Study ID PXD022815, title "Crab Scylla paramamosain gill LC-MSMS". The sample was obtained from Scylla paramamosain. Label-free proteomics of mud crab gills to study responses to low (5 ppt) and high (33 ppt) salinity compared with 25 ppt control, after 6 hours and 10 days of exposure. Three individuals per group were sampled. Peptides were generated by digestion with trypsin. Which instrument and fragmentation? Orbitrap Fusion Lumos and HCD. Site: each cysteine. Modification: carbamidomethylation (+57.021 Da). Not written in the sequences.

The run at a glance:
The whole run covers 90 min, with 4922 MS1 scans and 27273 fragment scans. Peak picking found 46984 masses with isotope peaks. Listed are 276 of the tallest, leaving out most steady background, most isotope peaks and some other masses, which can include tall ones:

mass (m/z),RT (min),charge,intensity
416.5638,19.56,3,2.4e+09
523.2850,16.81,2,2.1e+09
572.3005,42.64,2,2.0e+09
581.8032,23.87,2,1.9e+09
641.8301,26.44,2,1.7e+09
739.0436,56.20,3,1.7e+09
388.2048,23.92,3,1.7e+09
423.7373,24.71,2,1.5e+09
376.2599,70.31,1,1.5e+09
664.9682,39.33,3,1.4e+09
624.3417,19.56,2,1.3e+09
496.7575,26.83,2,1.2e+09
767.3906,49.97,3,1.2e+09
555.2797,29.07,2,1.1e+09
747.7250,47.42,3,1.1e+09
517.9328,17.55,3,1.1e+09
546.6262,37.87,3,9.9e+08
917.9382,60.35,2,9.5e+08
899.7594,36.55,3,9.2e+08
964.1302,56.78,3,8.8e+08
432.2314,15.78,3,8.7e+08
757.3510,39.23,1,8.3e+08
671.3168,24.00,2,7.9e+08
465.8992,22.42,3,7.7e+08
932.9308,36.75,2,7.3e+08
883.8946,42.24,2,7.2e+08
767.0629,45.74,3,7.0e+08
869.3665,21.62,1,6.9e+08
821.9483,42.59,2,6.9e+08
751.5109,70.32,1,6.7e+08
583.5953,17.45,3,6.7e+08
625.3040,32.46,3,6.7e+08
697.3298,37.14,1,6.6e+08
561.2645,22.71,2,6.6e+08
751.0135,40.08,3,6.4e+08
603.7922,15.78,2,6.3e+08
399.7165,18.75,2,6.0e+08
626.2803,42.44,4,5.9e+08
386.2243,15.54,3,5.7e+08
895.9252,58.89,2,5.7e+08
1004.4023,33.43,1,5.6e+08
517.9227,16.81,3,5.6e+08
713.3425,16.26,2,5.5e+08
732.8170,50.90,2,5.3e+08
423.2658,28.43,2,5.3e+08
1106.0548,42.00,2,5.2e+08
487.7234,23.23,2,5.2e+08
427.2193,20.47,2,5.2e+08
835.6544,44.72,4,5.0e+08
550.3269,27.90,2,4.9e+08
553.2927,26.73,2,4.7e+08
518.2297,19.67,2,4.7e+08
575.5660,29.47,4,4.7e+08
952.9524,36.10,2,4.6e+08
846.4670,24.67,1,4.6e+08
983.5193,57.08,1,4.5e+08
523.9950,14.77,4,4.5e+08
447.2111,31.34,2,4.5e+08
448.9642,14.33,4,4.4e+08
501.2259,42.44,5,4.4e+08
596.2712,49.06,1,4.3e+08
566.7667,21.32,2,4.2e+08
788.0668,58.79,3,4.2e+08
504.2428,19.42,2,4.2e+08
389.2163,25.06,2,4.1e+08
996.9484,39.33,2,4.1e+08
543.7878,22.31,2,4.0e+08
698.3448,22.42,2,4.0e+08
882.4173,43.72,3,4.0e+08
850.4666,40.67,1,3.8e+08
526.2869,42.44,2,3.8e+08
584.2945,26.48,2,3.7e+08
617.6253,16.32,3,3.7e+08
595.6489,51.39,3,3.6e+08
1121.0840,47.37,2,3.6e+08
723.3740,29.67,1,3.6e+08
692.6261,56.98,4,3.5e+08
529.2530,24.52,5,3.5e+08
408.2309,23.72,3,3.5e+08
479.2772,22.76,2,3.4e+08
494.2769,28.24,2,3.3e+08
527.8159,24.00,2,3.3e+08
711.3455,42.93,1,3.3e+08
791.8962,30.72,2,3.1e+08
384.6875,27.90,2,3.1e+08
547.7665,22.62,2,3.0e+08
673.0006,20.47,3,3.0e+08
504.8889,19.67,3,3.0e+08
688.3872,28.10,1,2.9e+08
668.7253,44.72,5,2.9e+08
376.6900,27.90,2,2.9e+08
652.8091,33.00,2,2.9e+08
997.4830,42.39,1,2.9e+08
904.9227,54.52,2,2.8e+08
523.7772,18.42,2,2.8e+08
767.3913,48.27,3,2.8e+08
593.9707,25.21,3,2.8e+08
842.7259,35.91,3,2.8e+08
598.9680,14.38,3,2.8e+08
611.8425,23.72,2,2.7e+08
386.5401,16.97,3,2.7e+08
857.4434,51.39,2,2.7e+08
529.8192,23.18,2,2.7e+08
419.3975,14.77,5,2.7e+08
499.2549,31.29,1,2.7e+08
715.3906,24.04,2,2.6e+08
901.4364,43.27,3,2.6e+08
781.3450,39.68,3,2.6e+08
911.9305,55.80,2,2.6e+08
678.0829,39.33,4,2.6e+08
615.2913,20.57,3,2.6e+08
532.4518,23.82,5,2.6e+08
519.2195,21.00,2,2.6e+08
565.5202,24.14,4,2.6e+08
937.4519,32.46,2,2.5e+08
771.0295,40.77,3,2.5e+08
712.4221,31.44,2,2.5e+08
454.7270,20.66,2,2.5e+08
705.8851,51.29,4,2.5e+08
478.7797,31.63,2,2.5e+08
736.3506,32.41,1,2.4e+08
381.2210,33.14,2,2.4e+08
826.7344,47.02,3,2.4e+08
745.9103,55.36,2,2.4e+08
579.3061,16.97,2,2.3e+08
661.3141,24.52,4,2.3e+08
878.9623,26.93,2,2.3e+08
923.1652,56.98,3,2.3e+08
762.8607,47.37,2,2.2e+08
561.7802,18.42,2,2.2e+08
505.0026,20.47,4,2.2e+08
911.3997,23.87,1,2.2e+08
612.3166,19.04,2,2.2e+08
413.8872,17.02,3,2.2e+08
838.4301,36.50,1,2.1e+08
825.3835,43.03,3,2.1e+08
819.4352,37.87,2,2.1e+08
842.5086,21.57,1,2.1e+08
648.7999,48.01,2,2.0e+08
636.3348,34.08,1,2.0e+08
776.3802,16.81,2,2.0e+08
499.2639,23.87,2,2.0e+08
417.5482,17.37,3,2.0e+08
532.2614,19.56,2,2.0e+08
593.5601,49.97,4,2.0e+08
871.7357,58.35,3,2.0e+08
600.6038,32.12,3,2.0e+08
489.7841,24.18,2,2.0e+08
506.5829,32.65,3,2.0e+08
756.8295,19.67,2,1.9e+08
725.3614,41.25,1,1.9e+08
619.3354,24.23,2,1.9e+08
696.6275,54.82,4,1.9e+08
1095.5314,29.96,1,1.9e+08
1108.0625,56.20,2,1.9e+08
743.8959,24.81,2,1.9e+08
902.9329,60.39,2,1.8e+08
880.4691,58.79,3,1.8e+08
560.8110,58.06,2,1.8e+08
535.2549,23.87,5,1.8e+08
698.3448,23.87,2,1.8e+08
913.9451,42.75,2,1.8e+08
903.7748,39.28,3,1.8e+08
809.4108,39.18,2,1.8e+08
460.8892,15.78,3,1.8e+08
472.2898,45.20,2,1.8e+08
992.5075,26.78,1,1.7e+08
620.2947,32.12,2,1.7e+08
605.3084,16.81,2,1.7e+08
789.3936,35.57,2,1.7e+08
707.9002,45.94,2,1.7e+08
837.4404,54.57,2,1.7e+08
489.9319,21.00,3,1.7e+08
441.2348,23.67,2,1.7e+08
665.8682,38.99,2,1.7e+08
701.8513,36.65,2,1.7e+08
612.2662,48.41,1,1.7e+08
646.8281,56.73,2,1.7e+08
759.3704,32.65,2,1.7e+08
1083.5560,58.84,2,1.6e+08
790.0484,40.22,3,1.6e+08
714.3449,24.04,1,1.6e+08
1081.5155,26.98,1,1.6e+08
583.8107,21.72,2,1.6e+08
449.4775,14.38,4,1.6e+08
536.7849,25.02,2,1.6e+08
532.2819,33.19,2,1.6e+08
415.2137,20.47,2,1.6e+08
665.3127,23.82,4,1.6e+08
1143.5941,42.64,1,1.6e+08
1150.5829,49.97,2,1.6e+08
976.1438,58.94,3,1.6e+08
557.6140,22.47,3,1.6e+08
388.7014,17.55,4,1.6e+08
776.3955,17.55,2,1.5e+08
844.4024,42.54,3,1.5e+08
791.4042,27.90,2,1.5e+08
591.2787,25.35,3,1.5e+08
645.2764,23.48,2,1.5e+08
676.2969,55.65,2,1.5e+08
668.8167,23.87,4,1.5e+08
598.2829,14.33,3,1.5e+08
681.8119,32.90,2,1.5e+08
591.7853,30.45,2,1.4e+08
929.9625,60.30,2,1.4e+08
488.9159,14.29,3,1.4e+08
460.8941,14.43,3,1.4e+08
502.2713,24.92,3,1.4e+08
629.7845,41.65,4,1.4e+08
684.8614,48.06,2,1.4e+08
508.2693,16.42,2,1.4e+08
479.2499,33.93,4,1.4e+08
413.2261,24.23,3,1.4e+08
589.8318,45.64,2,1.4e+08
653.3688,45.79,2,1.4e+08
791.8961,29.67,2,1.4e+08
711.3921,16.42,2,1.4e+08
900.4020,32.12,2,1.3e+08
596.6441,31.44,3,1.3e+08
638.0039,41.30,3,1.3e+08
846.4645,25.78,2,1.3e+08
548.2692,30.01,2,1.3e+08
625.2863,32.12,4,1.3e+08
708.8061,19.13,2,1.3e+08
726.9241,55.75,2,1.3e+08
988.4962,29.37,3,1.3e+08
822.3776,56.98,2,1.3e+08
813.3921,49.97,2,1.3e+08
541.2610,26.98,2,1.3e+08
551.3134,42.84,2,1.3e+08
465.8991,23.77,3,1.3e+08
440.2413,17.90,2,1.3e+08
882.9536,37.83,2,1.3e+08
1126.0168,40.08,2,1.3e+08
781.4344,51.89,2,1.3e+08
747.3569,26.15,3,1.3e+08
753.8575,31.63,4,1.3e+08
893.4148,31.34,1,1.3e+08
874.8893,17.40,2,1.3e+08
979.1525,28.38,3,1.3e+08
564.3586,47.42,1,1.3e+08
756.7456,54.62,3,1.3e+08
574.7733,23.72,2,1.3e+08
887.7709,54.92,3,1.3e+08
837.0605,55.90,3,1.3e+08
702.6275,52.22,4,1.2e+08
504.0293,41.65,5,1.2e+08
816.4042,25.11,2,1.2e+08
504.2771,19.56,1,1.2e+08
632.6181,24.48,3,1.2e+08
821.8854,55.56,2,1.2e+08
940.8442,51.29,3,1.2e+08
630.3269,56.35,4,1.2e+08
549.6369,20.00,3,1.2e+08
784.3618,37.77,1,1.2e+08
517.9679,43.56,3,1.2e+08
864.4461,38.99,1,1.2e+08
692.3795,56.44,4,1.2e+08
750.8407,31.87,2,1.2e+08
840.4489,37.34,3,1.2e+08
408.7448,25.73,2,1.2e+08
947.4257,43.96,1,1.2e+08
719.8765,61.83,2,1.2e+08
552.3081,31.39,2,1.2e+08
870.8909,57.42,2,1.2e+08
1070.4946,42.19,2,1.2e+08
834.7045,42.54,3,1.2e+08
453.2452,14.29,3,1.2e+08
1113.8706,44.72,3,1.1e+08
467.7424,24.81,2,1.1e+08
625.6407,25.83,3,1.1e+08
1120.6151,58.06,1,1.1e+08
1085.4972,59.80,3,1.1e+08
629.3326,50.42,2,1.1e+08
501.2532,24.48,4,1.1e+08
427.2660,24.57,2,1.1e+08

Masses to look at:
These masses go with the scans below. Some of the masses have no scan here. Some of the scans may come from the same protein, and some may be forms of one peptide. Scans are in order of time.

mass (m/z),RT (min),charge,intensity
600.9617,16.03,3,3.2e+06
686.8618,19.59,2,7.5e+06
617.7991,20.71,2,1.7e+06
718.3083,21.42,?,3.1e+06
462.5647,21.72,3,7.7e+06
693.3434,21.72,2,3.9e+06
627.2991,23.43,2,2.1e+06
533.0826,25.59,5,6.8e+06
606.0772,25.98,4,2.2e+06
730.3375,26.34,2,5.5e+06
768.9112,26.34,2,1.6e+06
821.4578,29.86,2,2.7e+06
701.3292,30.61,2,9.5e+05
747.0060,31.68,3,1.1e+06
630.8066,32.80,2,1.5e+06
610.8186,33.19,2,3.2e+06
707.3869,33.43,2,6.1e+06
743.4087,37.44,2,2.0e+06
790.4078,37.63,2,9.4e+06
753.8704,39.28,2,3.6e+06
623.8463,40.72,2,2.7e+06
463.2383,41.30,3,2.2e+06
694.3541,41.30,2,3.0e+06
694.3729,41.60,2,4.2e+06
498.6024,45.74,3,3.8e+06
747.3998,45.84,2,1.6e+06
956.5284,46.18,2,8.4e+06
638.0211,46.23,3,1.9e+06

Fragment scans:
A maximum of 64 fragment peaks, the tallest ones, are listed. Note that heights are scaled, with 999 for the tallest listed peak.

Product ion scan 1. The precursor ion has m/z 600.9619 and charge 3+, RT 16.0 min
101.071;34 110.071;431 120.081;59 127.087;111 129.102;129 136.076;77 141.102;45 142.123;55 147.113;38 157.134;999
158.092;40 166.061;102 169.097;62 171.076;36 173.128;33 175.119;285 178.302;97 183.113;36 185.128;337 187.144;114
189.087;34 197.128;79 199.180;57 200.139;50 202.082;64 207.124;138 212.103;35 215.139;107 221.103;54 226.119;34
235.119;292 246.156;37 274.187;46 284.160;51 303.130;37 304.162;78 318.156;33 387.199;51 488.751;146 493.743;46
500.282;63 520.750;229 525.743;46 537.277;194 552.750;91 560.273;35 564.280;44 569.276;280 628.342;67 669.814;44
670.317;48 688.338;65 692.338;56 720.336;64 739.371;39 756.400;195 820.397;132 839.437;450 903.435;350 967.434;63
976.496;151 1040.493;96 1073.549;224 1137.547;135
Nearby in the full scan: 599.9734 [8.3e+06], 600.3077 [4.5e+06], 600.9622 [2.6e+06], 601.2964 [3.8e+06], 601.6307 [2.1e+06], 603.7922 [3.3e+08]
Proposed peptides:
1. AIITSNPHM[Oxidation]QQLM[Oxidation]ER, probability 99%
From: Ubiquilin-4 (O3P69_010075, A0AAW0SPY6)
Assigned peaks: [(175.119, "y(1) +R"), (304.162, "y(2) +E"), (564.280, "y(4) +LM[Oxidation]"), (692.338, "y(5) +Q"), (820.397, "y(6) +Q"), (967.434, "y(7) +M[Oxidation]"), (552.750, "y(8)^2 +H"), (185.128, "b(2) +AI"), (158.092, "y(1)-NH3"), (387.199, "y(3)-CH4SO"), (500.282, "y(4)-CH4SO"), (628.342, "y(5)-CH4SO"), (756.400, "y(6)-CH4SO"), (903.435, "y(7)-CH4SO"), (1040.493, "y(8)-CH4SO"), (520.750, "y(8)-CH4SO^2"), (1137.547, "y(9)-CH4SO"), (157.134, "a(2)"), (303.130, "int TSN"), (101.071, "imm. Q"), (110.071, "imm. H")]

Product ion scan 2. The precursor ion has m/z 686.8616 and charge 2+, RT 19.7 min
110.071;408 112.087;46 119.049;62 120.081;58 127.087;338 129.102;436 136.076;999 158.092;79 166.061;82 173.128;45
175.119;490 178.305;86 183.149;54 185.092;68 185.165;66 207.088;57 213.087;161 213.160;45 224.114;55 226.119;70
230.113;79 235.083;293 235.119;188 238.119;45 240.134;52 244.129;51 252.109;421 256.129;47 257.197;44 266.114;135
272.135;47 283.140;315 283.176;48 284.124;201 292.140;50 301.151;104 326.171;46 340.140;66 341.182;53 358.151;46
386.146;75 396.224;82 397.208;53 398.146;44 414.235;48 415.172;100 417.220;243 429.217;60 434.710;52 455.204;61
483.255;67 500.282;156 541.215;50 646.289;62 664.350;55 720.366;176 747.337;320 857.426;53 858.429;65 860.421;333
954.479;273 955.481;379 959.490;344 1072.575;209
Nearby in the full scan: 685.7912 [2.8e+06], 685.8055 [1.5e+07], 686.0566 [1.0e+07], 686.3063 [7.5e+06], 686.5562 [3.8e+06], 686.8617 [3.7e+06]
Proposed peptides:
1. EK[Carbamyl]IVITNDQNR, probability 70%
2. [Carbamyl]-EKIVITNDQNR, probability 20%
From: Uncharacterized protein (O3P69_017992, A0AAW0TKQ4)
Assigned peaks for the leading candidate: [(175.119, "y(1) +R"), (417.220, "y(3) +QN"), (646.289, "y(5) +ND"), (747.337, "y(6) +T"), (860.421, "y(7) +I"), (959.490, "y(8) +V"), (1072.575, "y(9) +I"), (301.151, "b(2) +EK[Carbamyl]"), (414.235, "b(3) +I"), (158.092, "y(1)-NH3"), (272.135, "y(2)-NH3"), (283.140, "b(2)-H2O"), (284.124, "b(2)-NH3"), (396.224, "b(3)-H2O"), (397.208, "b(3)-NH3"), (112.087, "imm. R-NH3")]

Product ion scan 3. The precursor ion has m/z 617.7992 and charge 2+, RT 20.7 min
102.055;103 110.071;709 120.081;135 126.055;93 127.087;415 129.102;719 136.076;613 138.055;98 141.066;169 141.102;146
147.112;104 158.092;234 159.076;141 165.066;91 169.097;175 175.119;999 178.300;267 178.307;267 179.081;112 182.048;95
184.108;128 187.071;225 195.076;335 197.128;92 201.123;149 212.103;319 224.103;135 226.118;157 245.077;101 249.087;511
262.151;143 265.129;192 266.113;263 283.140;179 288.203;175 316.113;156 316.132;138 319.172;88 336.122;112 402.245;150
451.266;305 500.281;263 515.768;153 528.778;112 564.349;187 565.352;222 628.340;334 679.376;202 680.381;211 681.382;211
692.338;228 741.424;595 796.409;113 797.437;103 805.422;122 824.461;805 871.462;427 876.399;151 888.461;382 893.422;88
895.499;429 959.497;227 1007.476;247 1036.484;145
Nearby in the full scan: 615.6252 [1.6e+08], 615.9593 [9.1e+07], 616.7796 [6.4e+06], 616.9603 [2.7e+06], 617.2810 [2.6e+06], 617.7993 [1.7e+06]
Proposed peptides:
1. NPAM[Oxidation]LQELM[Oxidation]R, probability 99%
From: Ubiquilin-4 (O3P69_010075, A0AAW0SPY6)
Assigned peaks: [(175.119, "y(1) +R"), (692.338, "y(5)"), (805.422, "y(6) +L"), (212.103, "b(2) +NP"), (283.140, "b(3) +A"), (158.092, "y(1)-NH3"), (500.281, "y(4)-CH4SO"), (628.340, "y(5)-CH4SO"), (741.424, "y(6)-CH4SO"), (888.461, "y(7)-CH4SO"), (959.497, "y(8)-CH4SO"), (195.076, "b(2)-NH3"), (265.129, "b(3)-H2O"), (266.113, "b(3)-NH3"), (184.108, "a(2)"), (102.055, "imm. E")]

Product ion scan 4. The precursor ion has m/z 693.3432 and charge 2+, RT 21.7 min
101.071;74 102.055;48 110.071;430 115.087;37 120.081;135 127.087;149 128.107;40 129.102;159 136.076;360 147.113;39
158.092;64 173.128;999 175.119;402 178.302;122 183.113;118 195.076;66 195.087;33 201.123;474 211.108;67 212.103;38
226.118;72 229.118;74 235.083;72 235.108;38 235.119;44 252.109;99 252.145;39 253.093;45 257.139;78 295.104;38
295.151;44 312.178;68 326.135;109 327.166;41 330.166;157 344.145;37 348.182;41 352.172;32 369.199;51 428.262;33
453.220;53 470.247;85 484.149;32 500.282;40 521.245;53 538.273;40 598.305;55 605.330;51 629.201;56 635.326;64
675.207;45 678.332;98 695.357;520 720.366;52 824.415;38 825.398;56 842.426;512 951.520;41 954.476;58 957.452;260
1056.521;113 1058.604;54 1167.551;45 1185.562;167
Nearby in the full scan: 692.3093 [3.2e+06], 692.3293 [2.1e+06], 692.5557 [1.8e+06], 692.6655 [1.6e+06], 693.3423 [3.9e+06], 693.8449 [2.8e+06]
Proposed peptides:
1. TVEVDFPQTGHR, probability 99%
From: Nidogen (O3P69_001683, A0AAW0V3S5)
Assigned peaks: [(175.119, "y(1) +R"), (312.178, "y(2) +H"), (369.199, "y(3) +G"), (470.247, "y(4) +T"), (598.305, "y(5) +Q"), (695.357, "y(6) +P"), (348.182, "y(6)^2"), (842.426, "y(7) +F"), (957.452, "y(8) +D"), (1056.521, "y(9) +V"), (1185.562, "y(10) +E"), (201.123, "b(2) +TV"), (330.166, "b(3) +E"), (158.092, "y(1)-NH3"), (295.151, "y(2)-NH3"), (352.172, "y(3)-NH3"), (453.220, "y(4)-NH3"), (678.332, "y(6)-NH3"), (824.415, "y(7)-H2O"), (825.398, "y(7)-NH3"), (1167.551, "y(10)-H2O"), (183.113, "b(2)-H2O"), (173.128, "a(2)"), (195.087, "int GH"), (211.108, "int VE-H2O"), (226.118, "int PQ"), (229.118, "int VE"), (326.135, "int EVD-H2O"), (327.166, "int PQT"), (344.145, "int EVD"), (521.245, "int PQTGH"), (101.071, "imm. Q"), (102.055, "imm. E"), (110.071, "imm. H"), (120.081, "imm. F")]

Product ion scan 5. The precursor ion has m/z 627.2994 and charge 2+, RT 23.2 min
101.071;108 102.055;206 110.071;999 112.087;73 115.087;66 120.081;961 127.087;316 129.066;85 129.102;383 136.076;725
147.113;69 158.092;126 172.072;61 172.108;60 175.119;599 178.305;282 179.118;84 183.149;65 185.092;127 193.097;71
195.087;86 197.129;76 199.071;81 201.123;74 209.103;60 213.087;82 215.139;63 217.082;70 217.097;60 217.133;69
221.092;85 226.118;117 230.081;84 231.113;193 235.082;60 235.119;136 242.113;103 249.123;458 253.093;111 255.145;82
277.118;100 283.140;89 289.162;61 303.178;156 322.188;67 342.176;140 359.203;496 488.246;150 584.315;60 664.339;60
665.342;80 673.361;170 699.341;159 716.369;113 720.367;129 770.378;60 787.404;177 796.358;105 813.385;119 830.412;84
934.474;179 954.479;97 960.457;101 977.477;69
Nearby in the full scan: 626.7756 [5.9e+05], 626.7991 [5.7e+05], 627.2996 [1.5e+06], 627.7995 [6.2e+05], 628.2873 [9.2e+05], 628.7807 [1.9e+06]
Proposed peptides:
1. EFFNGK[Carbamyl]EPSR, probability 70%
From: Uncharacterized protein (O3P69_017992, A0AAW0TKQ4), if the peptide is right
Assigned peaks: [(175.119, "y(1) +R"), (359.203, "y(3) +PS"), (488.246, "y(4) +E"), (716.369, "y(6) +GK[Carbamyl]"), (830.412, "y(7) +N"), (977.477, "y(8) +F"), (277.118, "b(2) +EF"), (158.092, "y(1)-NH3"), (342.176, "y(3)-NH3"), (699.341, "y(6)-NH3"), (813.385, "y(7)-NH3"), (960.457, "y(8)-NH3"), (102.055, "a(1)"), (249.123, "a(2)"), (112.087, "imm. R-NH3"), (120.081, "imm. F")]

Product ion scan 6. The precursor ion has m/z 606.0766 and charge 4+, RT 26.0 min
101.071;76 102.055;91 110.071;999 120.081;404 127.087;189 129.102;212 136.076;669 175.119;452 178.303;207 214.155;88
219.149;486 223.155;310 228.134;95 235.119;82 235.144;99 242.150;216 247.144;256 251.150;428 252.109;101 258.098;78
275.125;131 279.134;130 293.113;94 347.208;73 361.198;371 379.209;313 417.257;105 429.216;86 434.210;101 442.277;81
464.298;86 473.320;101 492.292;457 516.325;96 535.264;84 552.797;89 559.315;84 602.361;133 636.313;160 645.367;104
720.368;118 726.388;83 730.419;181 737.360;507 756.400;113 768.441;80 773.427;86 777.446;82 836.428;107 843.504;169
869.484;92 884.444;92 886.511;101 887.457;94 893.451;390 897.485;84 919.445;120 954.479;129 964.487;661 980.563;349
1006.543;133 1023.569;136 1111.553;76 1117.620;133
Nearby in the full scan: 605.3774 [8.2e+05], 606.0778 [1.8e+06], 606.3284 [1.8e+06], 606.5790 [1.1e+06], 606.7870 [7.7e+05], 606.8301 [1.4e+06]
Proposed peptides:
1. HLQIIYEINHHHLQEVAK[Carbamyl]R, probability 45%
From: Alpha-1,4 glucan phosphorylase (O3P69_009645, A0AAW0SUC6), if the peptide is right
Assigned peaks: [(175.119, "y(1) +R"), (417.257, "y(3) +AK[Carbamyl]"), (516.325, "y(4) +V"), (645.367, "y(5) +E"), (773.427, "y(6) +Q"), (886.511, "y(7) +L"), (1023.569, "y(8) +H"), (251.150, "b(2) +HL"), (379.209, "b(3) +Q"), (492.292, "b(4) +I"), (768.441, "b(6) +IY"), (897.485, "b(7) +E"), (756.400, "y(6)-NH3"), (869.484, "y(7)-NH3"), (1006.543, "y(8)-NH3"), (361.198, "b(3)-H2O"), (223.155, "a(2)"), (464.298, "a(4)"), (214.155, "int LQ-CO"), (228.134, "int IN"), (242.150, "int LQ"), (252.109, "int NH"), (275.125, "int HH"), (293.113, "int YE"), (101.071, "imm. Q"), (102.055, "imm. E"), (110.071, "imm. H"), (136.076, "imm. Y")]

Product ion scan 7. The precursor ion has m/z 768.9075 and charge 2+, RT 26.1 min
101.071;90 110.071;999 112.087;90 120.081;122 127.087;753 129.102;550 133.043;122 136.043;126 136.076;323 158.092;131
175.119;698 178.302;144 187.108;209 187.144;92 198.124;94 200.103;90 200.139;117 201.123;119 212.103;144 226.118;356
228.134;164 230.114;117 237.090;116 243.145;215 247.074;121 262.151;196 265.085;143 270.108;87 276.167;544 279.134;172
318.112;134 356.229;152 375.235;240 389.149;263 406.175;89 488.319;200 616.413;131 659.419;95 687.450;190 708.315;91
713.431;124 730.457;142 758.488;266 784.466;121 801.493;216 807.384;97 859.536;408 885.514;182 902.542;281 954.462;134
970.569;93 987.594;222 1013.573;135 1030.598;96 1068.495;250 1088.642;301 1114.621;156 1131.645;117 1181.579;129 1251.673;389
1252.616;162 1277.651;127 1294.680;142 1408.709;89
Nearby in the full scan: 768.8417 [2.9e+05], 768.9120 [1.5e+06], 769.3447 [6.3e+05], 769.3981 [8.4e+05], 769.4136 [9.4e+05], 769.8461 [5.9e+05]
Proposed peptides:
1. KGVAINFVTSEDTR, probability 99%
From: Eukaryotic initiation factor 4A (O3P69_006592, A0AAW0U6S6)
Assigned peaks: [(175.119, "y(1) +R"), (276.167, "y(2) +T"), (708.315, "y(6)"), (807.384, "y(7) +V"), (1068.495, "y(9) +NF"), (1181.579, "y(10) +I"), (1252.616, "y(11) +A"), (1408.709, "y(13) +GV"), (356.229, "b(4)"), (158.092, "y(1)-NH3"), (112.087, "imm. R-NH3"), (120.081, "imm. F")]

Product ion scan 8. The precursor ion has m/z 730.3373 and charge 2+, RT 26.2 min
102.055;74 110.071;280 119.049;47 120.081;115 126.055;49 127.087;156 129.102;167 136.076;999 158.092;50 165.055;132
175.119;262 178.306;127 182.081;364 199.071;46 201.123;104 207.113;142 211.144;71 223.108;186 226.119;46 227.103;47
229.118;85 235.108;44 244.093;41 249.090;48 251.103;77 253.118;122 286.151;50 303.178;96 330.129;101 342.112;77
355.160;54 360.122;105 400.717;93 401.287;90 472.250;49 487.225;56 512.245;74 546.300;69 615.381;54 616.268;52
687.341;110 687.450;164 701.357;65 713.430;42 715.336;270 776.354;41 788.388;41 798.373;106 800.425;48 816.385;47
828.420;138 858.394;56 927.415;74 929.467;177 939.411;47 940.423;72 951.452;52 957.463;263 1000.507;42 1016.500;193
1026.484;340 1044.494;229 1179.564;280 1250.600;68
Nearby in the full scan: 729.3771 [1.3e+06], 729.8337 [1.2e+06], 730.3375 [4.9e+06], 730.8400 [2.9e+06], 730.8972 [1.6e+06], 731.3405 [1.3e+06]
Proposed peptides:
1. VESRNELESYAY, probability 99%
From: Uncharacterized protein (O3P69_017992, A0AAW0TKQ4)
Assigned peaks: [(182.081, "y(1) +Y"), (253.118, "y(2) +A"), (229.118, "b(2) +VE"), (472.250, "b(4) +SR"), (715.336, "b(6) +NE"), (828.420, "b(7) +L"), (957.463, "b(8) +E"), (1044.494, "b(9) +S"), (235.108, "y(2)-H2O"), (1026.484, "b(9)-H2O"), (201.123, "a(2)"), (687.341, "a(6)"), (800.425, "a(7)"), (929.467, "a(8)"), (1016.500, "a(9)"), (487.225, "int ESRN"), (102.055, "imm. E"), (136.076, "imm. Y")]

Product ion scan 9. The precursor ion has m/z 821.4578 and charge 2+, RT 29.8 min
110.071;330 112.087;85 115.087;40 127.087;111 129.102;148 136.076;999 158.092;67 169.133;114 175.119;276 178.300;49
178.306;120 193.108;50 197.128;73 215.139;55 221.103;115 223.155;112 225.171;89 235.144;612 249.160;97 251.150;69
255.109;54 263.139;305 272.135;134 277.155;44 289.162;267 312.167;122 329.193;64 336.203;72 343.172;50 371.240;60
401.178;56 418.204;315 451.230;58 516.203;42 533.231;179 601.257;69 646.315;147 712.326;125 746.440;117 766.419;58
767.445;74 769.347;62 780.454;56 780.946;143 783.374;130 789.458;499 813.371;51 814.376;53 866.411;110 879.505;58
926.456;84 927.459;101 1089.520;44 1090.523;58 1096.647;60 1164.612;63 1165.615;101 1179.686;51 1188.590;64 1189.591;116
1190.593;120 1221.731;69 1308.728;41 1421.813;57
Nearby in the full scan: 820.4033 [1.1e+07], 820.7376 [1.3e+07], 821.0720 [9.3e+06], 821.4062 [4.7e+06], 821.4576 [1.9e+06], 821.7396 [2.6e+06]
Proposed peptides:
1. RLEM[Oxidation]GVQIIVGTPGR, probability 60%
From: Eukaryotic initiation factor 4A (O3P69_006592, A0AAW0U6S6), if the peptide is right
Assigned peaks: [(175.119, "y(1) +R"), (329.193, "y(3) +PG"), (1096.647, "y(11)"), (158.092, "y(1)-NH3"), (312.167, "y(3)-NH3"), (1179.686, "y(12)-CH4SO"), (1308.728, "y(13)-CH4SO"), (1421.813, "y(14)-CH4SO"), (766.419, "b(7)-CH4SO"), (879.505, "b(8)-CH4SO"), (371.240, "a(3)"), (789.458, "parent-CH4SO^2"), (112.087, "imm. R-NH3")]

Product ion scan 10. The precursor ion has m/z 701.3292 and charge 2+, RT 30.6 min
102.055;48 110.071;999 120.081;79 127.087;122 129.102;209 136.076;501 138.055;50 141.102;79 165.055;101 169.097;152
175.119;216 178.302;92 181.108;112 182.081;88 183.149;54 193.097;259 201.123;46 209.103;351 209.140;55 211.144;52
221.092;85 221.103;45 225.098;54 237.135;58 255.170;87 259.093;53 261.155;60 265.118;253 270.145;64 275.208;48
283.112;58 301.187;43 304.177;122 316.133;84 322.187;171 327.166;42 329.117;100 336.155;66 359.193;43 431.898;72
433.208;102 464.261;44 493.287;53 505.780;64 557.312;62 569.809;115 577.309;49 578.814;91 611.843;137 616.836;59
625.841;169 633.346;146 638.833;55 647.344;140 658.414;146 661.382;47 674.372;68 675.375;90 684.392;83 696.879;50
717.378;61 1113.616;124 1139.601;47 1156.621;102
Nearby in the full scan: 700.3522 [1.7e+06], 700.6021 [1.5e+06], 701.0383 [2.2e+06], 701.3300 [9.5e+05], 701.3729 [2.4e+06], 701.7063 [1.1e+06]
Proposed peptides:
1. GYEEVYDATLNK, probability 60%
From: Nidogen (O3P69_001683, A0AAW0V3S5), if the peptide is right
Assigned peaks: [(261.155, "y(2) +NK"), (221.092, "b(2) +GY"), (129.102, "y(1)-H2O"), (193.097, "a(2)"), (102.055, "imm. E"), (136.076, "imm. Y")]

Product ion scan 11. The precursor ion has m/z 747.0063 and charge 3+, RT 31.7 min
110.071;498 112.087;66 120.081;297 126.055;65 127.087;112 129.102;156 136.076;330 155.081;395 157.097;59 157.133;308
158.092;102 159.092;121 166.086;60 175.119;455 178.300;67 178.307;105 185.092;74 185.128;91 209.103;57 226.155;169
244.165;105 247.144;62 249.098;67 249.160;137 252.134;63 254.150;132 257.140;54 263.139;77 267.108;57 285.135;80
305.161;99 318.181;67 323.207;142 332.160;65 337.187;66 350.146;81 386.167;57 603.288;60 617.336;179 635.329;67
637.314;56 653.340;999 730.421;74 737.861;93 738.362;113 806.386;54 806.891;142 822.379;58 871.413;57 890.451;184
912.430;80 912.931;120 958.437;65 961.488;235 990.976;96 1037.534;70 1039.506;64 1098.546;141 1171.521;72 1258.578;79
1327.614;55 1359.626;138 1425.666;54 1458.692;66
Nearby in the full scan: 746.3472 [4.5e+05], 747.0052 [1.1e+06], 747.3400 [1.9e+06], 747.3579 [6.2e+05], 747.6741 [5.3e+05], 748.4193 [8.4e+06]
Proposed peptides:
1. ALGDYM[Oxidation]NVTCHACIGGTNLR, probability 99%
From: Eukaryotic initiation factor 4A (O3P69_006592, A0AAW0U6S6)
Assigned peaks: [(175.119, "y(1) +R"), (617.336, "y(6)"), (730.421, "y(7) +I"), (890.451, "y(8) +C"), (961.488, "y(9) +A"), (1098.546, "y(10) +H"), (1258.578, "y(11) +C"), (1359.626, "y(12) +T"), (1458.692, "y(13) +V"), (185.128, "b(2) +AL"), (158.092, "y(1)-NH3"), (157.133, "a(2)"), (110.071, "imm. H"), (112.087, "imm. R-NH3"), (136.076, "imm. Y")]

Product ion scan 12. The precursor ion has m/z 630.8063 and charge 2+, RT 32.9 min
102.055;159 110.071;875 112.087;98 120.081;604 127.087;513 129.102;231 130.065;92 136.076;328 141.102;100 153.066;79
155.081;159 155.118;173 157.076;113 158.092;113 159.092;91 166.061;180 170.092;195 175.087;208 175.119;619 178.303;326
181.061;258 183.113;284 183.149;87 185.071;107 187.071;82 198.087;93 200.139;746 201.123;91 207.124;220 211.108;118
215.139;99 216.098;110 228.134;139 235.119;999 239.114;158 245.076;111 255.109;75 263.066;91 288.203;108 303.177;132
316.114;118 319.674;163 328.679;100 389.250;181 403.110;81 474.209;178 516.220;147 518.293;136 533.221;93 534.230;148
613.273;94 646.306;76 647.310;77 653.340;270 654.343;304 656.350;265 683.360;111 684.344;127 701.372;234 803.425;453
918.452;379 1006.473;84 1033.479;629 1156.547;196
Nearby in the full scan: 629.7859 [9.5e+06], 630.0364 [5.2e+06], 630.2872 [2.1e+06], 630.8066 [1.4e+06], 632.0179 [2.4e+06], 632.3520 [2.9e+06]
Proposed peptides:
1. NLDDGDLETLR, probability 99%
From: Nidogen (O3P69_001683, A0AAW0V3S5)
Assigned peaks: [(175.119, "y(1) +R"), (288.203, "y(2) +L"), (389.250, "y(3) +T"), (518.293, "y(4) +E"), (803.425, "y(7) +GDL"), (918.452, "y(8) +D"), (1033.479, "y(9) +D"), (228.134, "b(2) +NL"), (158.092, "y(1)-NH3"), (211.108, "b(2)-NH3"), (200.139, "a(2)"), (403.110, "int DDGD"), (102.055, "imm. E"), (112.087, "imm. R-NH3")]

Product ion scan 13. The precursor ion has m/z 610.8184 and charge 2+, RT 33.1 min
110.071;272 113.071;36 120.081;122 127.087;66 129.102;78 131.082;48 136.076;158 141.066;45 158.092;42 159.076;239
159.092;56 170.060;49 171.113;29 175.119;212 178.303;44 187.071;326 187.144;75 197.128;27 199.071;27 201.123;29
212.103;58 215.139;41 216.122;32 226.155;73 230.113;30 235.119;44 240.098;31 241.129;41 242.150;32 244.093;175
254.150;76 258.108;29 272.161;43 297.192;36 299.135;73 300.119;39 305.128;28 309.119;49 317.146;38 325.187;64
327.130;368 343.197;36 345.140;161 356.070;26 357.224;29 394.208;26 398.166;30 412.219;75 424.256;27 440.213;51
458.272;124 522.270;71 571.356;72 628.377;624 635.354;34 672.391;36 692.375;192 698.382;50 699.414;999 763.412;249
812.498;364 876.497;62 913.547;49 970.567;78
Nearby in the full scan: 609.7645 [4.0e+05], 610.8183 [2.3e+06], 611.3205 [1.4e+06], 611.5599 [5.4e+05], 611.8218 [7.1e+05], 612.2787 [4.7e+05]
Proposed peptides:
1. DAGTIAGLTVM[Oxidation]R, probability 99%
From: Uncharacterized protein (O3P69_017992, A0AAW0TKQ4)
Assigned peaks: [(175.119, "y(1) +R"), (522.270, "y(4) +TVM[Oxidation]"), (635.354, "y(5) +L"), (692.375, "y(6) +G"), (763.412, "y(7) +A"), (876.497, "y(8) +I"), (187.071, "b(2) +DA"), (244.093, "b(3) +G"), (345.140, "b(4) +T"), (158.092, "y(1)-NH3"), (305.128, "y(2)-NH3"), (357.224, "y(3)-CH4SO"), (458.272, "y(4)-CH4SO"), (571.356, "y(5)-CH4SO"), (628.377, "y(6)-CH4SO"), (699.414, "y(7)-CH4SO"), (812.498, "y(8)-CH4SO"), (913.547, "y(9)-CH4SO"), (970.567, "y(10)-CH4SO"), (327.130, "b(4)-H2O"), (440.213, "b(5)-H2O"), (159.076, "a(2)"), (317.146, "a(4)"), (212.103, "int AGT-H2O"), (230.113, "int AGT"), (242.150, "int IAG"), (254.150, "int GTI-H2O"), (272.161, "int GTI"), (343.197, "int AGTI")]

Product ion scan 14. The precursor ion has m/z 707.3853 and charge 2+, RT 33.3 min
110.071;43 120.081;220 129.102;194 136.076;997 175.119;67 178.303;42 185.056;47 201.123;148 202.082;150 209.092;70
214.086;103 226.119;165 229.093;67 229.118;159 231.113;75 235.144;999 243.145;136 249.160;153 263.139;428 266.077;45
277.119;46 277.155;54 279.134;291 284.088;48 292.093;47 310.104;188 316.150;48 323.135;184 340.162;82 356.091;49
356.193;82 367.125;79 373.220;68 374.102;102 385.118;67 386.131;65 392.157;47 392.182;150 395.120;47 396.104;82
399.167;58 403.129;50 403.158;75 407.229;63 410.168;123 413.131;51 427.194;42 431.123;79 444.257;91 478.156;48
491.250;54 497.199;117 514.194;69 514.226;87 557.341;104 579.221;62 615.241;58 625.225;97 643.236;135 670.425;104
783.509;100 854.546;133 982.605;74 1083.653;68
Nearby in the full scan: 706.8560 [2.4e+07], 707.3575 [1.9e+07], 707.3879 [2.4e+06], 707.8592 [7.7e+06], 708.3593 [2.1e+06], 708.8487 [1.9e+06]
Proposed peptides:
1. SNETQALILAPTR, probability 90%
From: Eukaryotic initiation factor 4A (O3P69_006592, A0AAW0U6S6)
Assigned peaks: [(175.119, "y(1) +R"), (373.220, "y(3) +PT"), (444.257, "y(4) +A"), (557.341, "y(5) +L"), (670.425, "y(6) +I"), (783.509, "y(7) +L"), (854.546, "y(8) +A"), (982.605, "y(9) +Q"), (1083.653, "y(10) +T"), (202.082, "b(2) +SN"), (356.193, "y(3)-NH3"), (185.056, "b(2)-NH3")]

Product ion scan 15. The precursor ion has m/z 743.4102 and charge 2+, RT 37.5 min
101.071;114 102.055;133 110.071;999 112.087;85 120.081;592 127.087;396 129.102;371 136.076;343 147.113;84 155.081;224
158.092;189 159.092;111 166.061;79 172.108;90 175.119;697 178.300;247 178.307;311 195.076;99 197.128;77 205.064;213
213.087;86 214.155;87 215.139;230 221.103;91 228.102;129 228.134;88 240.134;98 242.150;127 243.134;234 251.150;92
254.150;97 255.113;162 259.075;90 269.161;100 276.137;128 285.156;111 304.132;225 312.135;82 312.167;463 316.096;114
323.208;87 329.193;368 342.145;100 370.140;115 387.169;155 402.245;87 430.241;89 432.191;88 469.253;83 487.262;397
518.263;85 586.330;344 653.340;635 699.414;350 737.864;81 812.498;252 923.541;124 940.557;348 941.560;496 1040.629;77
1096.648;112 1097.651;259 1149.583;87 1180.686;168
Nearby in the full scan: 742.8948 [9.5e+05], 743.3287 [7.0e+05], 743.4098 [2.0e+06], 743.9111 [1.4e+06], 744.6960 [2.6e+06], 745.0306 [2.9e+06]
Proposed peptides:
1. LEM[Oxidation]GVQIIVGTPGR, probability 99%
From: Eukaryotic initiation factor 4A (O3P69_006592, A0AAW0U6S6)
Assigned peaks: [(175.119, "y(1) +R"), (329.193, "y(3) +PG"), (430.241, "y(4) +T"), (487.262, "y(5) +G"), (586.330, "y(6) +V"), (699.414, "y(7) +I"), (812.498, "y(8) +I"), (940.557, "y(9) +Q"), (1096.648, "y(11) +GV"), (243.134, "b(2) +LE"), (158.092, "y(1)-NH3"), (312.167, "y(3)-NH3"), (469.253, "y(5)-H2O"), (215.139, "a(2)"), (285.156, "int GVQ"), (304.132, "int M[Oxidation]GV"), (432.191, "int M[Oxidation]GVQ"), (101.071, "imm. Q"), (102.055, "imm. E"), (112.087, "imm. R-NH3")]

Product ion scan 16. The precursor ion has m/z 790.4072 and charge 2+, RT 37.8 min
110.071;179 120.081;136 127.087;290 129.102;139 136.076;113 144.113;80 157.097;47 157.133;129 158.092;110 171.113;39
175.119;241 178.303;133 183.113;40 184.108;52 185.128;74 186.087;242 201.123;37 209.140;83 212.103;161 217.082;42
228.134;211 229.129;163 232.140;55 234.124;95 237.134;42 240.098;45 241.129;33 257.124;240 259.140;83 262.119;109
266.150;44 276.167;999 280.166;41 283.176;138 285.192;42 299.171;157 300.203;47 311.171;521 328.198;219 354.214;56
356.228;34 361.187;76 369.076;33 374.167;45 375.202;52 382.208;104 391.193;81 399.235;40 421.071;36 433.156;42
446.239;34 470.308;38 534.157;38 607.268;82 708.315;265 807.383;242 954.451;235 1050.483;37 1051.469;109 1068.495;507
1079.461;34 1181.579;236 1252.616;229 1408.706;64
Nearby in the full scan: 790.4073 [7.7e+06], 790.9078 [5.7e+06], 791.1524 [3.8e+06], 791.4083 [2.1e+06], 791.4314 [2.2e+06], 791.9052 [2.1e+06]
Relative to scan 7, this peptide measures about 43.00 Da heavier. Recurring here: that scan's y(1), y(2), y(6), y(7), y(9), y(10), y(11) and y(13). Shifted by that mass: that scan's b(4) to 399.235.
Proposed peptides:
1. K[Carbamyl]GVAINFVTSEDTR, probability 80%
2. [Carbamyl]-KGVAINFVTSEDTR, probability 10%
From: Eukaryotic initiation factor 4A (O3P69_006592, A0AAW0U6S6)
Assigned peaks for the leading candidate: [(175.119, "y(1) +R"), (276.167, "y(2) +T"), (391.193, "y(3) +D"), (607.268, "y(5) +SE"), (708.315, "y(6) +T"), (807.383, "y(7) +V"), (954.451, "y(8) +F"), (1068.495, "y(9) +N"), (1181.579, "y(10) +I"), (1252.616, "y(11) +A"), (1408.706, "y(13) +GV"), (229.129, "b(2) +K[Carbamyl]G"), (328.198, "b(3) +V"), (399.235, "b(4) +A"), (158.092, "y(1)-NH3"), (259.140, "y(2)-NH3"), (374.167, "y(3)-NH3"), (1050.483, "y(9)-H2O"), (1051.469, "y(9)-NH3"), (212.103, "b(2)-NH3"), (311.171, "b(3)-NH3"), (382.208, "b(4)-NH3"), (144.113, "a(1)"), (300.203, "a(3)"), (129.102, "int GV-CO"), (157.097, "int GV"), (157.133, "int AI-CO"), (171.113, "int VA"), (183.113, "int VT-H2O"), (185.128, "int AI"), (201.123, "int VT"), (217.082, "int SE"), (228.134, "int IN"), (234.124, "int NF-CO"), (262.119, "int NF"), (299.171, "int AIN"), (361.187, "int NFV"), (375.202, "int INF"), (433.156, "int TSED"), (446.239, "int AINF"), (120.081, "imm. F")]

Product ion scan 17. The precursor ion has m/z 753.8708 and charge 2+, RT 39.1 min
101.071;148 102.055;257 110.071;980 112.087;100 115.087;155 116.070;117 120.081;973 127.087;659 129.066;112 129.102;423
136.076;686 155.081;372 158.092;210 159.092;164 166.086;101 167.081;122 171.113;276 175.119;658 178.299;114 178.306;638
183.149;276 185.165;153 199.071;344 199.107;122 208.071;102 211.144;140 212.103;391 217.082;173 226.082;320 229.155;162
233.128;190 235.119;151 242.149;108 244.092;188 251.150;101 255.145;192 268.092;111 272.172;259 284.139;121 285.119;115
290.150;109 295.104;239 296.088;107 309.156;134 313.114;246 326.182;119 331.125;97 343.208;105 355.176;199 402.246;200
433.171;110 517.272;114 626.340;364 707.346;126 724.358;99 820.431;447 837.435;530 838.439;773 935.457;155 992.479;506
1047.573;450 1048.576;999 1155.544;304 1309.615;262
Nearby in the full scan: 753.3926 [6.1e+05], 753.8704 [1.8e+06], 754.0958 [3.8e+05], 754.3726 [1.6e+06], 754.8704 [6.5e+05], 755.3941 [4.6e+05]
Proposed peptides:
1. ENSEPLPNPWAPR, probability 99%
From: Ubiquilin-4 (O3P69_010075, A0AAW0SPY6)
Assigned peaks: [(175.119, "y(1) +R"), (272.172, "y(2) +P"), (343.208, "y(3) +A"), (626.340, "y(5) +PW"), (837.435, "y(7) +PN"), (1047.573, "y(9) +PL"), (244.092, "b(2) +EN"), (331.125, "b(3) +S"), (158.092, "y(1)-NH3"), (255.145, "y(2)-NH3"), (326.182, "y(3)-NH3"), (226.082, "b(2)-H2O"), (313.114, "b(3)-H2O"), (102.055, "a(1)"), (309.156, "int PNP"), (355.176, "int PWA"), (112.087, "imm. R-NH3"), (159.092, "imm. W")]

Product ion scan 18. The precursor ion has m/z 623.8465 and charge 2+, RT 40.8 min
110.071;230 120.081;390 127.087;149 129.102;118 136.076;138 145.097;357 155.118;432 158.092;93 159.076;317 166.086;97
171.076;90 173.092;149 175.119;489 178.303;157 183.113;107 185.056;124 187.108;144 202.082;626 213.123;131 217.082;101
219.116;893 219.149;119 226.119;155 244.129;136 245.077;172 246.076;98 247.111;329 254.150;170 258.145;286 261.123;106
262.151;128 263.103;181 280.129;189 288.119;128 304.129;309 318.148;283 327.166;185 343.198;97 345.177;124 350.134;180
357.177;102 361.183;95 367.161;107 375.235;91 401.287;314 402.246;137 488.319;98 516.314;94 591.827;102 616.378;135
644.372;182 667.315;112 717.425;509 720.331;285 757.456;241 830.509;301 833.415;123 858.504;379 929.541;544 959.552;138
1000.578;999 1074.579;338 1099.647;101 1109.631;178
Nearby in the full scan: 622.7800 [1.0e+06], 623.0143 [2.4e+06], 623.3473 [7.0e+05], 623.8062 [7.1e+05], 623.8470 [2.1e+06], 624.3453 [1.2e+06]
Proposed peptides:
1. M[Oxidation]VAATLQDIIR, probability 99%
From: Alpha-1,4 glucan phosphorylase (O3P69_009645, A0AAW0SUC6)
Assigned peaks: [(175.119, "y(1) +R"), (401.287, "y(3) +II"), (516.314, "y(4) +D"), (644.372, "y(5) +Q"), (757.456, "y(6) +L"), (858.504, "y(7) +T"), (929.541, "y(8) +A"), (1000.578, "y(9) +A"), (1099.647, "y(10) +V"), (247.111, "b(2) +M[Oxidation]V"), (318.148, "b(3) +A"), (158.092, "y(1)-NH3"), (183.113, "b(2)-CH4SO"), (254.150, "b(3)-CH4SO"), (219.116, "a(2)"), (226.119, "int AAT-H2O"), (244.129, "int AAT"), (343.198, "int TLQ"), (357.177, "int LQD")]

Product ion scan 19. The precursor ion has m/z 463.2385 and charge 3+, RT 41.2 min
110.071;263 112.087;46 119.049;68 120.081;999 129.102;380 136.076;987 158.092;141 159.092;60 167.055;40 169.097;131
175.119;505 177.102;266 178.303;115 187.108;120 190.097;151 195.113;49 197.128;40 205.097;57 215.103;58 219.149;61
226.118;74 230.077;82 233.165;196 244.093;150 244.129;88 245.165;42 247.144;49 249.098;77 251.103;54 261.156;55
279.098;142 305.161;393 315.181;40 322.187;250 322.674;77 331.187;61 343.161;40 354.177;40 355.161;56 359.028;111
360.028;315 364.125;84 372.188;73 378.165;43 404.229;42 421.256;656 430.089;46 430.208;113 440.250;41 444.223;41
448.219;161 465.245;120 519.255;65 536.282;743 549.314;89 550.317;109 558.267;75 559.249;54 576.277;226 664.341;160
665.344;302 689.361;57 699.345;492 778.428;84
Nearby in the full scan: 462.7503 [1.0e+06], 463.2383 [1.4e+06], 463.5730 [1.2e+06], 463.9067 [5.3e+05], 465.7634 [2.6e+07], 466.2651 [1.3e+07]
Proposed peptides:
1. GFKDQIYDVFR, probability 99%
From: Eukaryotic initiation factor 4A (O3P69_006592, A0AAW0U6S6)
Assigned peaks: [(175.119, "y(1) +R"), (322.187, "y(2) +F"), (421.256, "y(3) +V"), (536.282, "y(4) +D"), (699.345, "y(5) +Y"), (205.097, "b(2) +GF"), (448.219, "b(4) +KD"), (576.277, "b(5) +Q"), (689.361, "b(6) +I"), (158.092, "y(1)-NH3"), (305.161, "y(2)-NH3"), (404.229, "y(3)-NH3"), (519.255, "y(4)-NH3"), (315.181, "b(3)-H2O"), (430.208, "b(4)-H2O"), (558.267, "b(5)-H2O"), (559.249, "b(5)-NH3"), (177.102, "a(2)"), (187.108, "int DV-CO"), (215.103, "int DV"), (219.149, "int VF-CO"), (244.093, "int DQ"), (244.129, "int KD"), (247.144, "int VF"), (251.103, "int YD-CO"), (279.098, "int YD"), (372.188, "int KDQ"), (378.165, "int YDV"), (112.087, "imm. R-NH3"), (120.081, "imm. F"), (136.076, "imm. Y")]

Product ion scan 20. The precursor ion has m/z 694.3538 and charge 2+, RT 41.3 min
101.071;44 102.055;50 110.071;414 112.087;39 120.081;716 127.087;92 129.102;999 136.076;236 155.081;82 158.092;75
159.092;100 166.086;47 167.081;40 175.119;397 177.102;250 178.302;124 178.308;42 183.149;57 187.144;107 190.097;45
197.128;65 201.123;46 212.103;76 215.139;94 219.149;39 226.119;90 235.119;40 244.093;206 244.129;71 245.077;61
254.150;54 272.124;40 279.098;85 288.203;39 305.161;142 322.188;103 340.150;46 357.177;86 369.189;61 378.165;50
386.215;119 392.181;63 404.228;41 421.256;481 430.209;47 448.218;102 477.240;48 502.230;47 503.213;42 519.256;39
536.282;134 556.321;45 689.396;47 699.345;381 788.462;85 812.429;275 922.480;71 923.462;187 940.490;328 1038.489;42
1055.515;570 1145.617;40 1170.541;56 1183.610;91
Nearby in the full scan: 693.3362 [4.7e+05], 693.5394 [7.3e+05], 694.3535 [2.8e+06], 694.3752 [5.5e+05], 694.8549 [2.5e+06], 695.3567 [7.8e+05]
Same neutral mass as scan 19, at another charge and at about the same time. The peaks in common include that scan's b(4), y(1), y(2), y(3), y(4) and y(5).
Proposed peptides:
1. GFKDQIYDVFR, probability 99%
From: Eukaryotic initiation factor 4A (O3P69_006592, A0AAW0U6S6)
Assigned peaks: [(175.119, "y(1) +R"), (322.188, "y(2) +F"), (421.256, "y(3) +V"), (536.282, "y(4) +D"), (699.345, "y(5) +Y"), (812.429, "y(6) +I"), (940.490, "y(7) +Q"), (1055.515, "y(8) +D"), (1183.610, "y(9) +K"), (448.218, "b(4)"), (158.092, "y(1)-NH3"), (305.161, "y(2)-NH3"), (404.228, "y(3)-NH3"), (519.256, "y(4)-NH3"), (922.480, "y(7)-H2O"), (923.462, "y(7)-NH3"), (1038.489, "y(8)-NH3"), (430.209, "b(4)-H2O"), (177.102, "a(2)"), (244.093, "int DQ"), (244.129, "int KD"), (279.098, "int YD"), (357.177, "int DQI"), (378.165, "int YDV"), (392.181, "int IYD"), (101.071, "imm. Q"), (112.087, "imm. R-NH3"), (120.081, "imm. F"), (136.076, "imm. Y")]
Probably mixed in: EIDEIVLVGGSTR [z=2] - y(5) 477.240, y(7) 689.396, y(8) 788.462, y(11) 1145.617

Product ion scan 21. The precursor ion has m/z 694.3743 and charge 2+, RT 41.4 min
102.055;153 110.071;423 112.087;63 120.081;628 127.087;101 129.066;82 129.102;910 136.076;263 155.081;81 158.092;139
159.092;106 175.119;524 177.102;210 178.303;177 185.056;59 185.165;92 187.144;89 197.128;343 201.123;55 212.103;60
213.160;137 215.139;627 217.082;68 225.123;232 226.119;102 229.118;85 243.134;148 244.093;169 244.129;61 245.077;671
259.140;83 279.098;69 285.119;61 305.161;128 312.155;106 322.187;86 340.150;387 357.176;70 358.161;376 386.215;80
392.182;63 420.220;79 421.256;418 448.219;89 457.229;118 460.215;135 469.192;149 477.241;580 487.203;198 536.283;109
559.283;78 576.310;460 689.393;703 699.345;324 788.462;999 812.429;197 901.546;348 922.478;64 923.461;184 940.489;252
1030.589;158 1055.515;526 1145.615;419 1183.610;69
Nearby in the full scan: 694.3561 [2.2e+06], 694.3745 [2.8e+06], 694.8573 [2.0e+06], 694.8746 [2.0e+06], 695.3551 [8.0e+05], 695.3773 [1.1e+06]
Proposed peptides:
1. EIDEIVLVGGSTR, probability 99%
From: Uncharacterized protein (O3P69_017992, A0AAW0TKQ4)
Assigned peaks: [(175.119, "y(1) +R"), (420.220, "y(4) +GST"), (477.241, "y(5) +G"), (576.310, "y(6) +V"), (689.393, "y(7) +L"), (788.462, "y(8) +V"), (901.546, "y(9) +I"), (1030.589, "y(10) +E"), (1145.615, "y(11) +D"), (243.134, "b(2) +EI"), (358.161, "b(3) +D"), (487.203, "b(4) +E"), (158.092, "y(1)-NH3"), (259.140, "y(2)-NH3"), (460.215, "y(5)-NH3"), (559.283, "y(6)-NH3"), (225.123, "b(2)-H2O"), (340.150, "b(3)-H2O"), (469.192, "b(4)-H2O"), (102.055, "a(1)"), (215.139, "a(2)"), (185.165, "int IV-CO"), (201.123, "int ID-CO"), (213.160, "int IV"), (217.082, "int DE-CO"), (229.118, "int ID"), (245.077, "int DE"), (457.229, "int DEIV"), (112.087, "imm. R-NH3")]
Probably mixed in: GFKDQIYDVFR [z=2] - y(2) 322.187, y(3) 421.256, b(4) 448.219, y(4) 536.283, y(5) 699.345, y(6) 812.429, y(7) 940.489, y(8) 1055.515, y(9) 1183.610

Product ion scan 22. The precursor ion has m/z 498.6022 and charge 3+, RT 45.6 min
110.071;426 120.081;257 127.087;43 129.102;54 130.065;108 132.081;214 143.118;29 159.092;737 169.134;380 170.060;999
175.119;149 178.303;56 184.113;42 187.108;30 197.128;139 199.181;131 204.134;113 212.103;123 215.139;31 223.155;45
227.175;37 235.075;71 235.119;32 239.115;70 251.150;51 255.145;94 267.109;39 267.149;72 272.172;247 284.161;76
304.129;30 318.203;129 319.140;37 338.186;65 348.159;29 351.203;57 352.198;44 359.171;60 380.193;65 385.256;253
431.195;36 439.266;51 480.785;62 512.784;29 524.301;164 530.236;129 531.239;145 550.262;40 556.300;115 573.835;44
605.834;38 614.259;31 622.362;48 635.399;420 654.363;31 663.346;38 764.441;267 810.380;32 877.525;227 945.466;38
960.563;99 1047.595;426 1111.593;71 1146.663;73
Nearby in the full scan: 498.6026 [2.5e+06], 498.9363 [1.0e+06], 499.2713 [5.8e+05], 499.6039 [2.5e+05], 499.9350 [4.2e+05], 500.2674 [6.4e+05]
Proposed peptides:
1. WPVSM[Oxidation]LEHILPR, probability 99%
From: Alpha-1,4 glucan phosphorylase (O3P69_009645, A0AAW0SUC6)
Assigned peaks: [(175.119, "y(1) +R"), (272.172, "y(2) +P"), (385.256, "y(3) +L"), (635.399, "y(5) +HI"), (318.203, "y(5)^2"), (764.441, "y(6) +E"), (877.525, "y(7) +L"), (439.266, "y(7)^2"), (512.784, "y(8)^2 +M[Oxidation]"), (1111.593, "y(9) +S"), (556.300, "y(9)^2"), (605.834, "y(10)^2 +V"), (654.363, "y(11)^2 +P"), (255.145, "y(2)-NH3"), (960.563, "y(8)-CH4SO"), (480.785, "y(8)-CH4SO^2"), (1047.595, "y(9)-CH4SO"), (524.301, "y(9)-CH4SO^2"), (1146.663, "y(10)-CH4SO"), (573.835, "y(10)-CH4SO^2"), (622.362, "y(11)-CH4SO^2"), (284.161, "int PVS"), (348.159, "int SM[Oxidation]L"), (380.193, "int LEH"), (431.195, "int PVSM[Oxidation]"), (110.071, "imm. H"), (159.092, "imm. W")]

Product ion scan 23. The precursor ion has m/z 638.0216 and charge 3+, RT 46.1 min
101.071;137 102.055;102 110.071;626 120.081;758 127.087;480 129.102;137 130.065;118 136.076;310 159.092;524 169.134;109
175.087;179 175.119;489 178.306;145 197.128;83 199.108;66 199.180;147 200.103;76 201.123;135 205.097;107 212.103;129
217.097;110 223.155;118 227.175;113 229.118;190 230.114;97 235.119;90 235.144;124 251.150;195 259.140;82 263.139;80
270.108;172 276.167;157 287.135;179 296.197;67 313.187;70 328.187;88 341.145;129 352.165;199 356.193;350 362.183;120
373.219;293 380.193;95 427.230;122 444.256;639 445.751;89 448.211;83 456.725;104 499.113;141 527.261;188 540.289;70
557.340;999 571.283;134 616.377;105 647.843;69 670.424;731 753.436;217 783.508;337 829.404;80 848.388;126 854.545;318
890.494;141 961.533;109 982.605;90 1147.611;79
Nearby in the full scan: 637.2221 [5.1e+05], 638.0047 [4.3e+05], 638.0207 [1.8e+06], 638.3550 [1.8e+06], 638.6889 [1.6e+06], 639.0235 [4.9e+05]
Compared with scan 14, the neutral mass is about 498.29 Da heavier. The peaks in common include that scan's y(1), y(3), y(4), y(5), y(6), y(7), y(8) and y(9).
Proposed peptides:
1. IDVK[Carbamyl]SNETQALILAPTR, probability 90%
From: Eukaryotic initiation factor 4A (O3P69_006592, A0AAW0U6S6)
Assigned peaks: [(175.119, "y(1) +R"), (276.167, "y(2) +T"), (373.219, "y(3) +P"), (444.256, "y(4) +A"), (557.340, "y(5) +L"), (670.424, "y(6) +I"), (783.508, "y(7) +L"), (854.545, "y(8) +A"), (982.605, "y(9) +Q"), (229.118, "b(2) +ID"), (328.187, "b(3) +V"), (829.404, "b(7)"), (259.140, "y(2)-NH3"), (356.193, "y(3)-NH3"), (427.230, "y(4)-NH3"), (456.725, "b(8)-H2O^2"), (201.123, "a(2)"), (199.108, "int PT"), (199.180, "int LI-CO"), (200.103, "int QA"), (212.103, "int TQ-H2O"), (227.175, "int LI"), (230.114, "int TQ"), (313.187, "int QAL"), (101.071, "imm. Q"), (102.055, "imm. E")]

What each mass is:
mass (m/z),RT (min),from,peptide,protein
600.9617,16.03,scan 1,AIITSNPHM[Oxidation]QQLM[Oxidation]ER,Ubiquilin-4 (A0AAW0SPY6)
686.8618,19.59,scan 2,EK[Carbamyl]IVITNDQNR (site uncertain),Uncharacterized protein (A0AAW0TKQ4)
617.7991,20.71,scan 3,NPAM[Oxidation]LQELM[Oxidation]R,Ubiquilin-4 (A0AAW0SPY6)
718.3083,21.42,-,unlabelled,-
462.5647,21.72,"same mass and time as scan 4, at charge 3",TVEVDFPQTGHR,Nidogen (A0AAW0V3S5)
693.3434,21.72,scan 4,TVEVDFPQTGHR,Nidogen (A0AAW0V3S5)
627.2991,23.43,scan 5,EFFNGK[Carbamyl]EPSR (uncertain),"Uncharacterized protein (A0AAW0TKQ4), if the peptide is right"
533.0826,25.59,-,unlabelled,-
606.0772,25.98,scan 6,HLQIIYEINHHHLQEVAK[Carbamyl]R (only a guess),"Alpha-1,4 glucan phosphorylase (A0AAW0SUC6), if the peptide is right"
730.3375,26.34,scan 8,VESRNELESYAY,Uncharacterized protein (A0AAW0TKQ4)
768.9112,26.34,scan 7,KGVAINFVTSEDTR,Eukaryotic initiation factor 4A (A0AAW0U6S6)
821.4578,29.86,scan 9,RLEM[Oxidation]GVQIIVGTPGR (uncertain),"Eukaryotic initiation factor 4A (A0AAW0U6S6), if the peptide is right"
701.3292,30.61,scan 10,GYEEVYDATLNK (uncertain),"Nidogen (A0AAW0V3S5), if the peptide is right"
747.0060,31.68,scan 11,ALGDYM[Oxidation]NVTCHACIGGTNLR,Eukaryotic initiation factor 4A (A0AAW0U6S6)
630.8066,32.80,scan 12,NLDDGDLETLR,Nidogen (A0AAW0V3S5)
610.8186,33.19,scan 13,DAGTIAGLTVM[Oxidation]R,Uncharacterized protein (A0AAW0TKQ4)
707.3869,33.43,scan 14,SNETQALILAPTR,Eukaryotic initiation factor 4A (A0AAW0U6S6)
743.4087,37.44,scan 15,LEM[Oxidation]GVQIIVGTPGR,Eukaryotic initiation factor 4A (A0AAW0U6S6)
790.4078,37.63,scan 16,K[Carbamyl]GVAINFVTSEDTR (site uncertain),Eukaryotic initiation factor 4A (A0AAW0U6S6)
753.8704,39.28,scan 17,ENSEPLPNPWAPR,Ubiquilin-4 (A0AAW0SPY6)
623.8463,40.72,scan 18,M[Oxidation]VAATLQDIIR,"Alpha-1,4 glucan phosphorylase (A0AAW0SUC6)"
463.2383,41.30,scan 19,GFKDQIYDVFR,Eukaryotic initiation factor 4A (A0AAW0U6S6)
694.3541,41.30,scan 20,GFKDQIYDVFR,Eukaryotic initiation factor 4A (A0AAW0U6S6)
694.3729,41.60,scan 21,EIDEIVLVGGSTR,Uncharacterized protein (A0AAW0TKQ4)
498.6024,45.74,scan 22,WPVSM[Oxidation]LEHILPR,"Alpha-1,4 glucan phosphorylase (A0AAW0SUC6)"
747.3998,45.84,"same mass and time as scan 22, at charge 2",WPVSM[Oxidation]LEHILPR,"Alpha-1,4 glucan phosphorylase (A0AAW0SUC6)"
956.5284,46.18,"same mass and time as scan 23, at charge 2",IDVK[Carbamyl]SNETQALILAPTR,Eukaryotic initiation factor 4A (A0AAW0U6S6)
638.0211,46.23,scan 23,IDVK[Carbamyl]SNETQALILAPTR,Eukaryotic initiation factor 4A (A0AAW0U6S6)

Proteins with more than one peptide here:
- Scans 1, 3 and 17: 3 peptides of Ubiquilin-4 (O3P69_010075, A0AAW0SPY6). These scans cover residues 184-198, 221-230 and 291-303 of its 604 residues.
- Scans 2, 8, 13 and 21: 4 peptides of Uncharacterized protein (O3P69_017992, A0AAW0TKQ4). These scans cover residues 227-238, 396-408, 563-573 and 600-611 of its 695 residues. Scan 5 may belong here too.
- Scans 4 and 12: 2 peptides of Nidogen (O3P69_001683, A0AAW0V3S5). These scans cover residues 397-408 and 494-504 of its 1592 residues. Scan 10 may belong here too.
- Scans 7, 11, 14, 15, 16, 19, 20 and 23: 6 peptides of Eukaryotic initiation factor 4A (O3P69_006592, A0AAW0U6S6). These scans cover residues 121-137, 149-168, 174-187, 217-227 and 395-408 of its 432 residues. Scan 9 may belong here too.
- Scans 18 and 22: 2 peptides of Alpha-1,4 glucan phosphorylase (O3P69_009645, A0AAW0SUC6). These scans cover residues 300-310 and 388-399 of its 849 residues. Scan 6 may belong here too.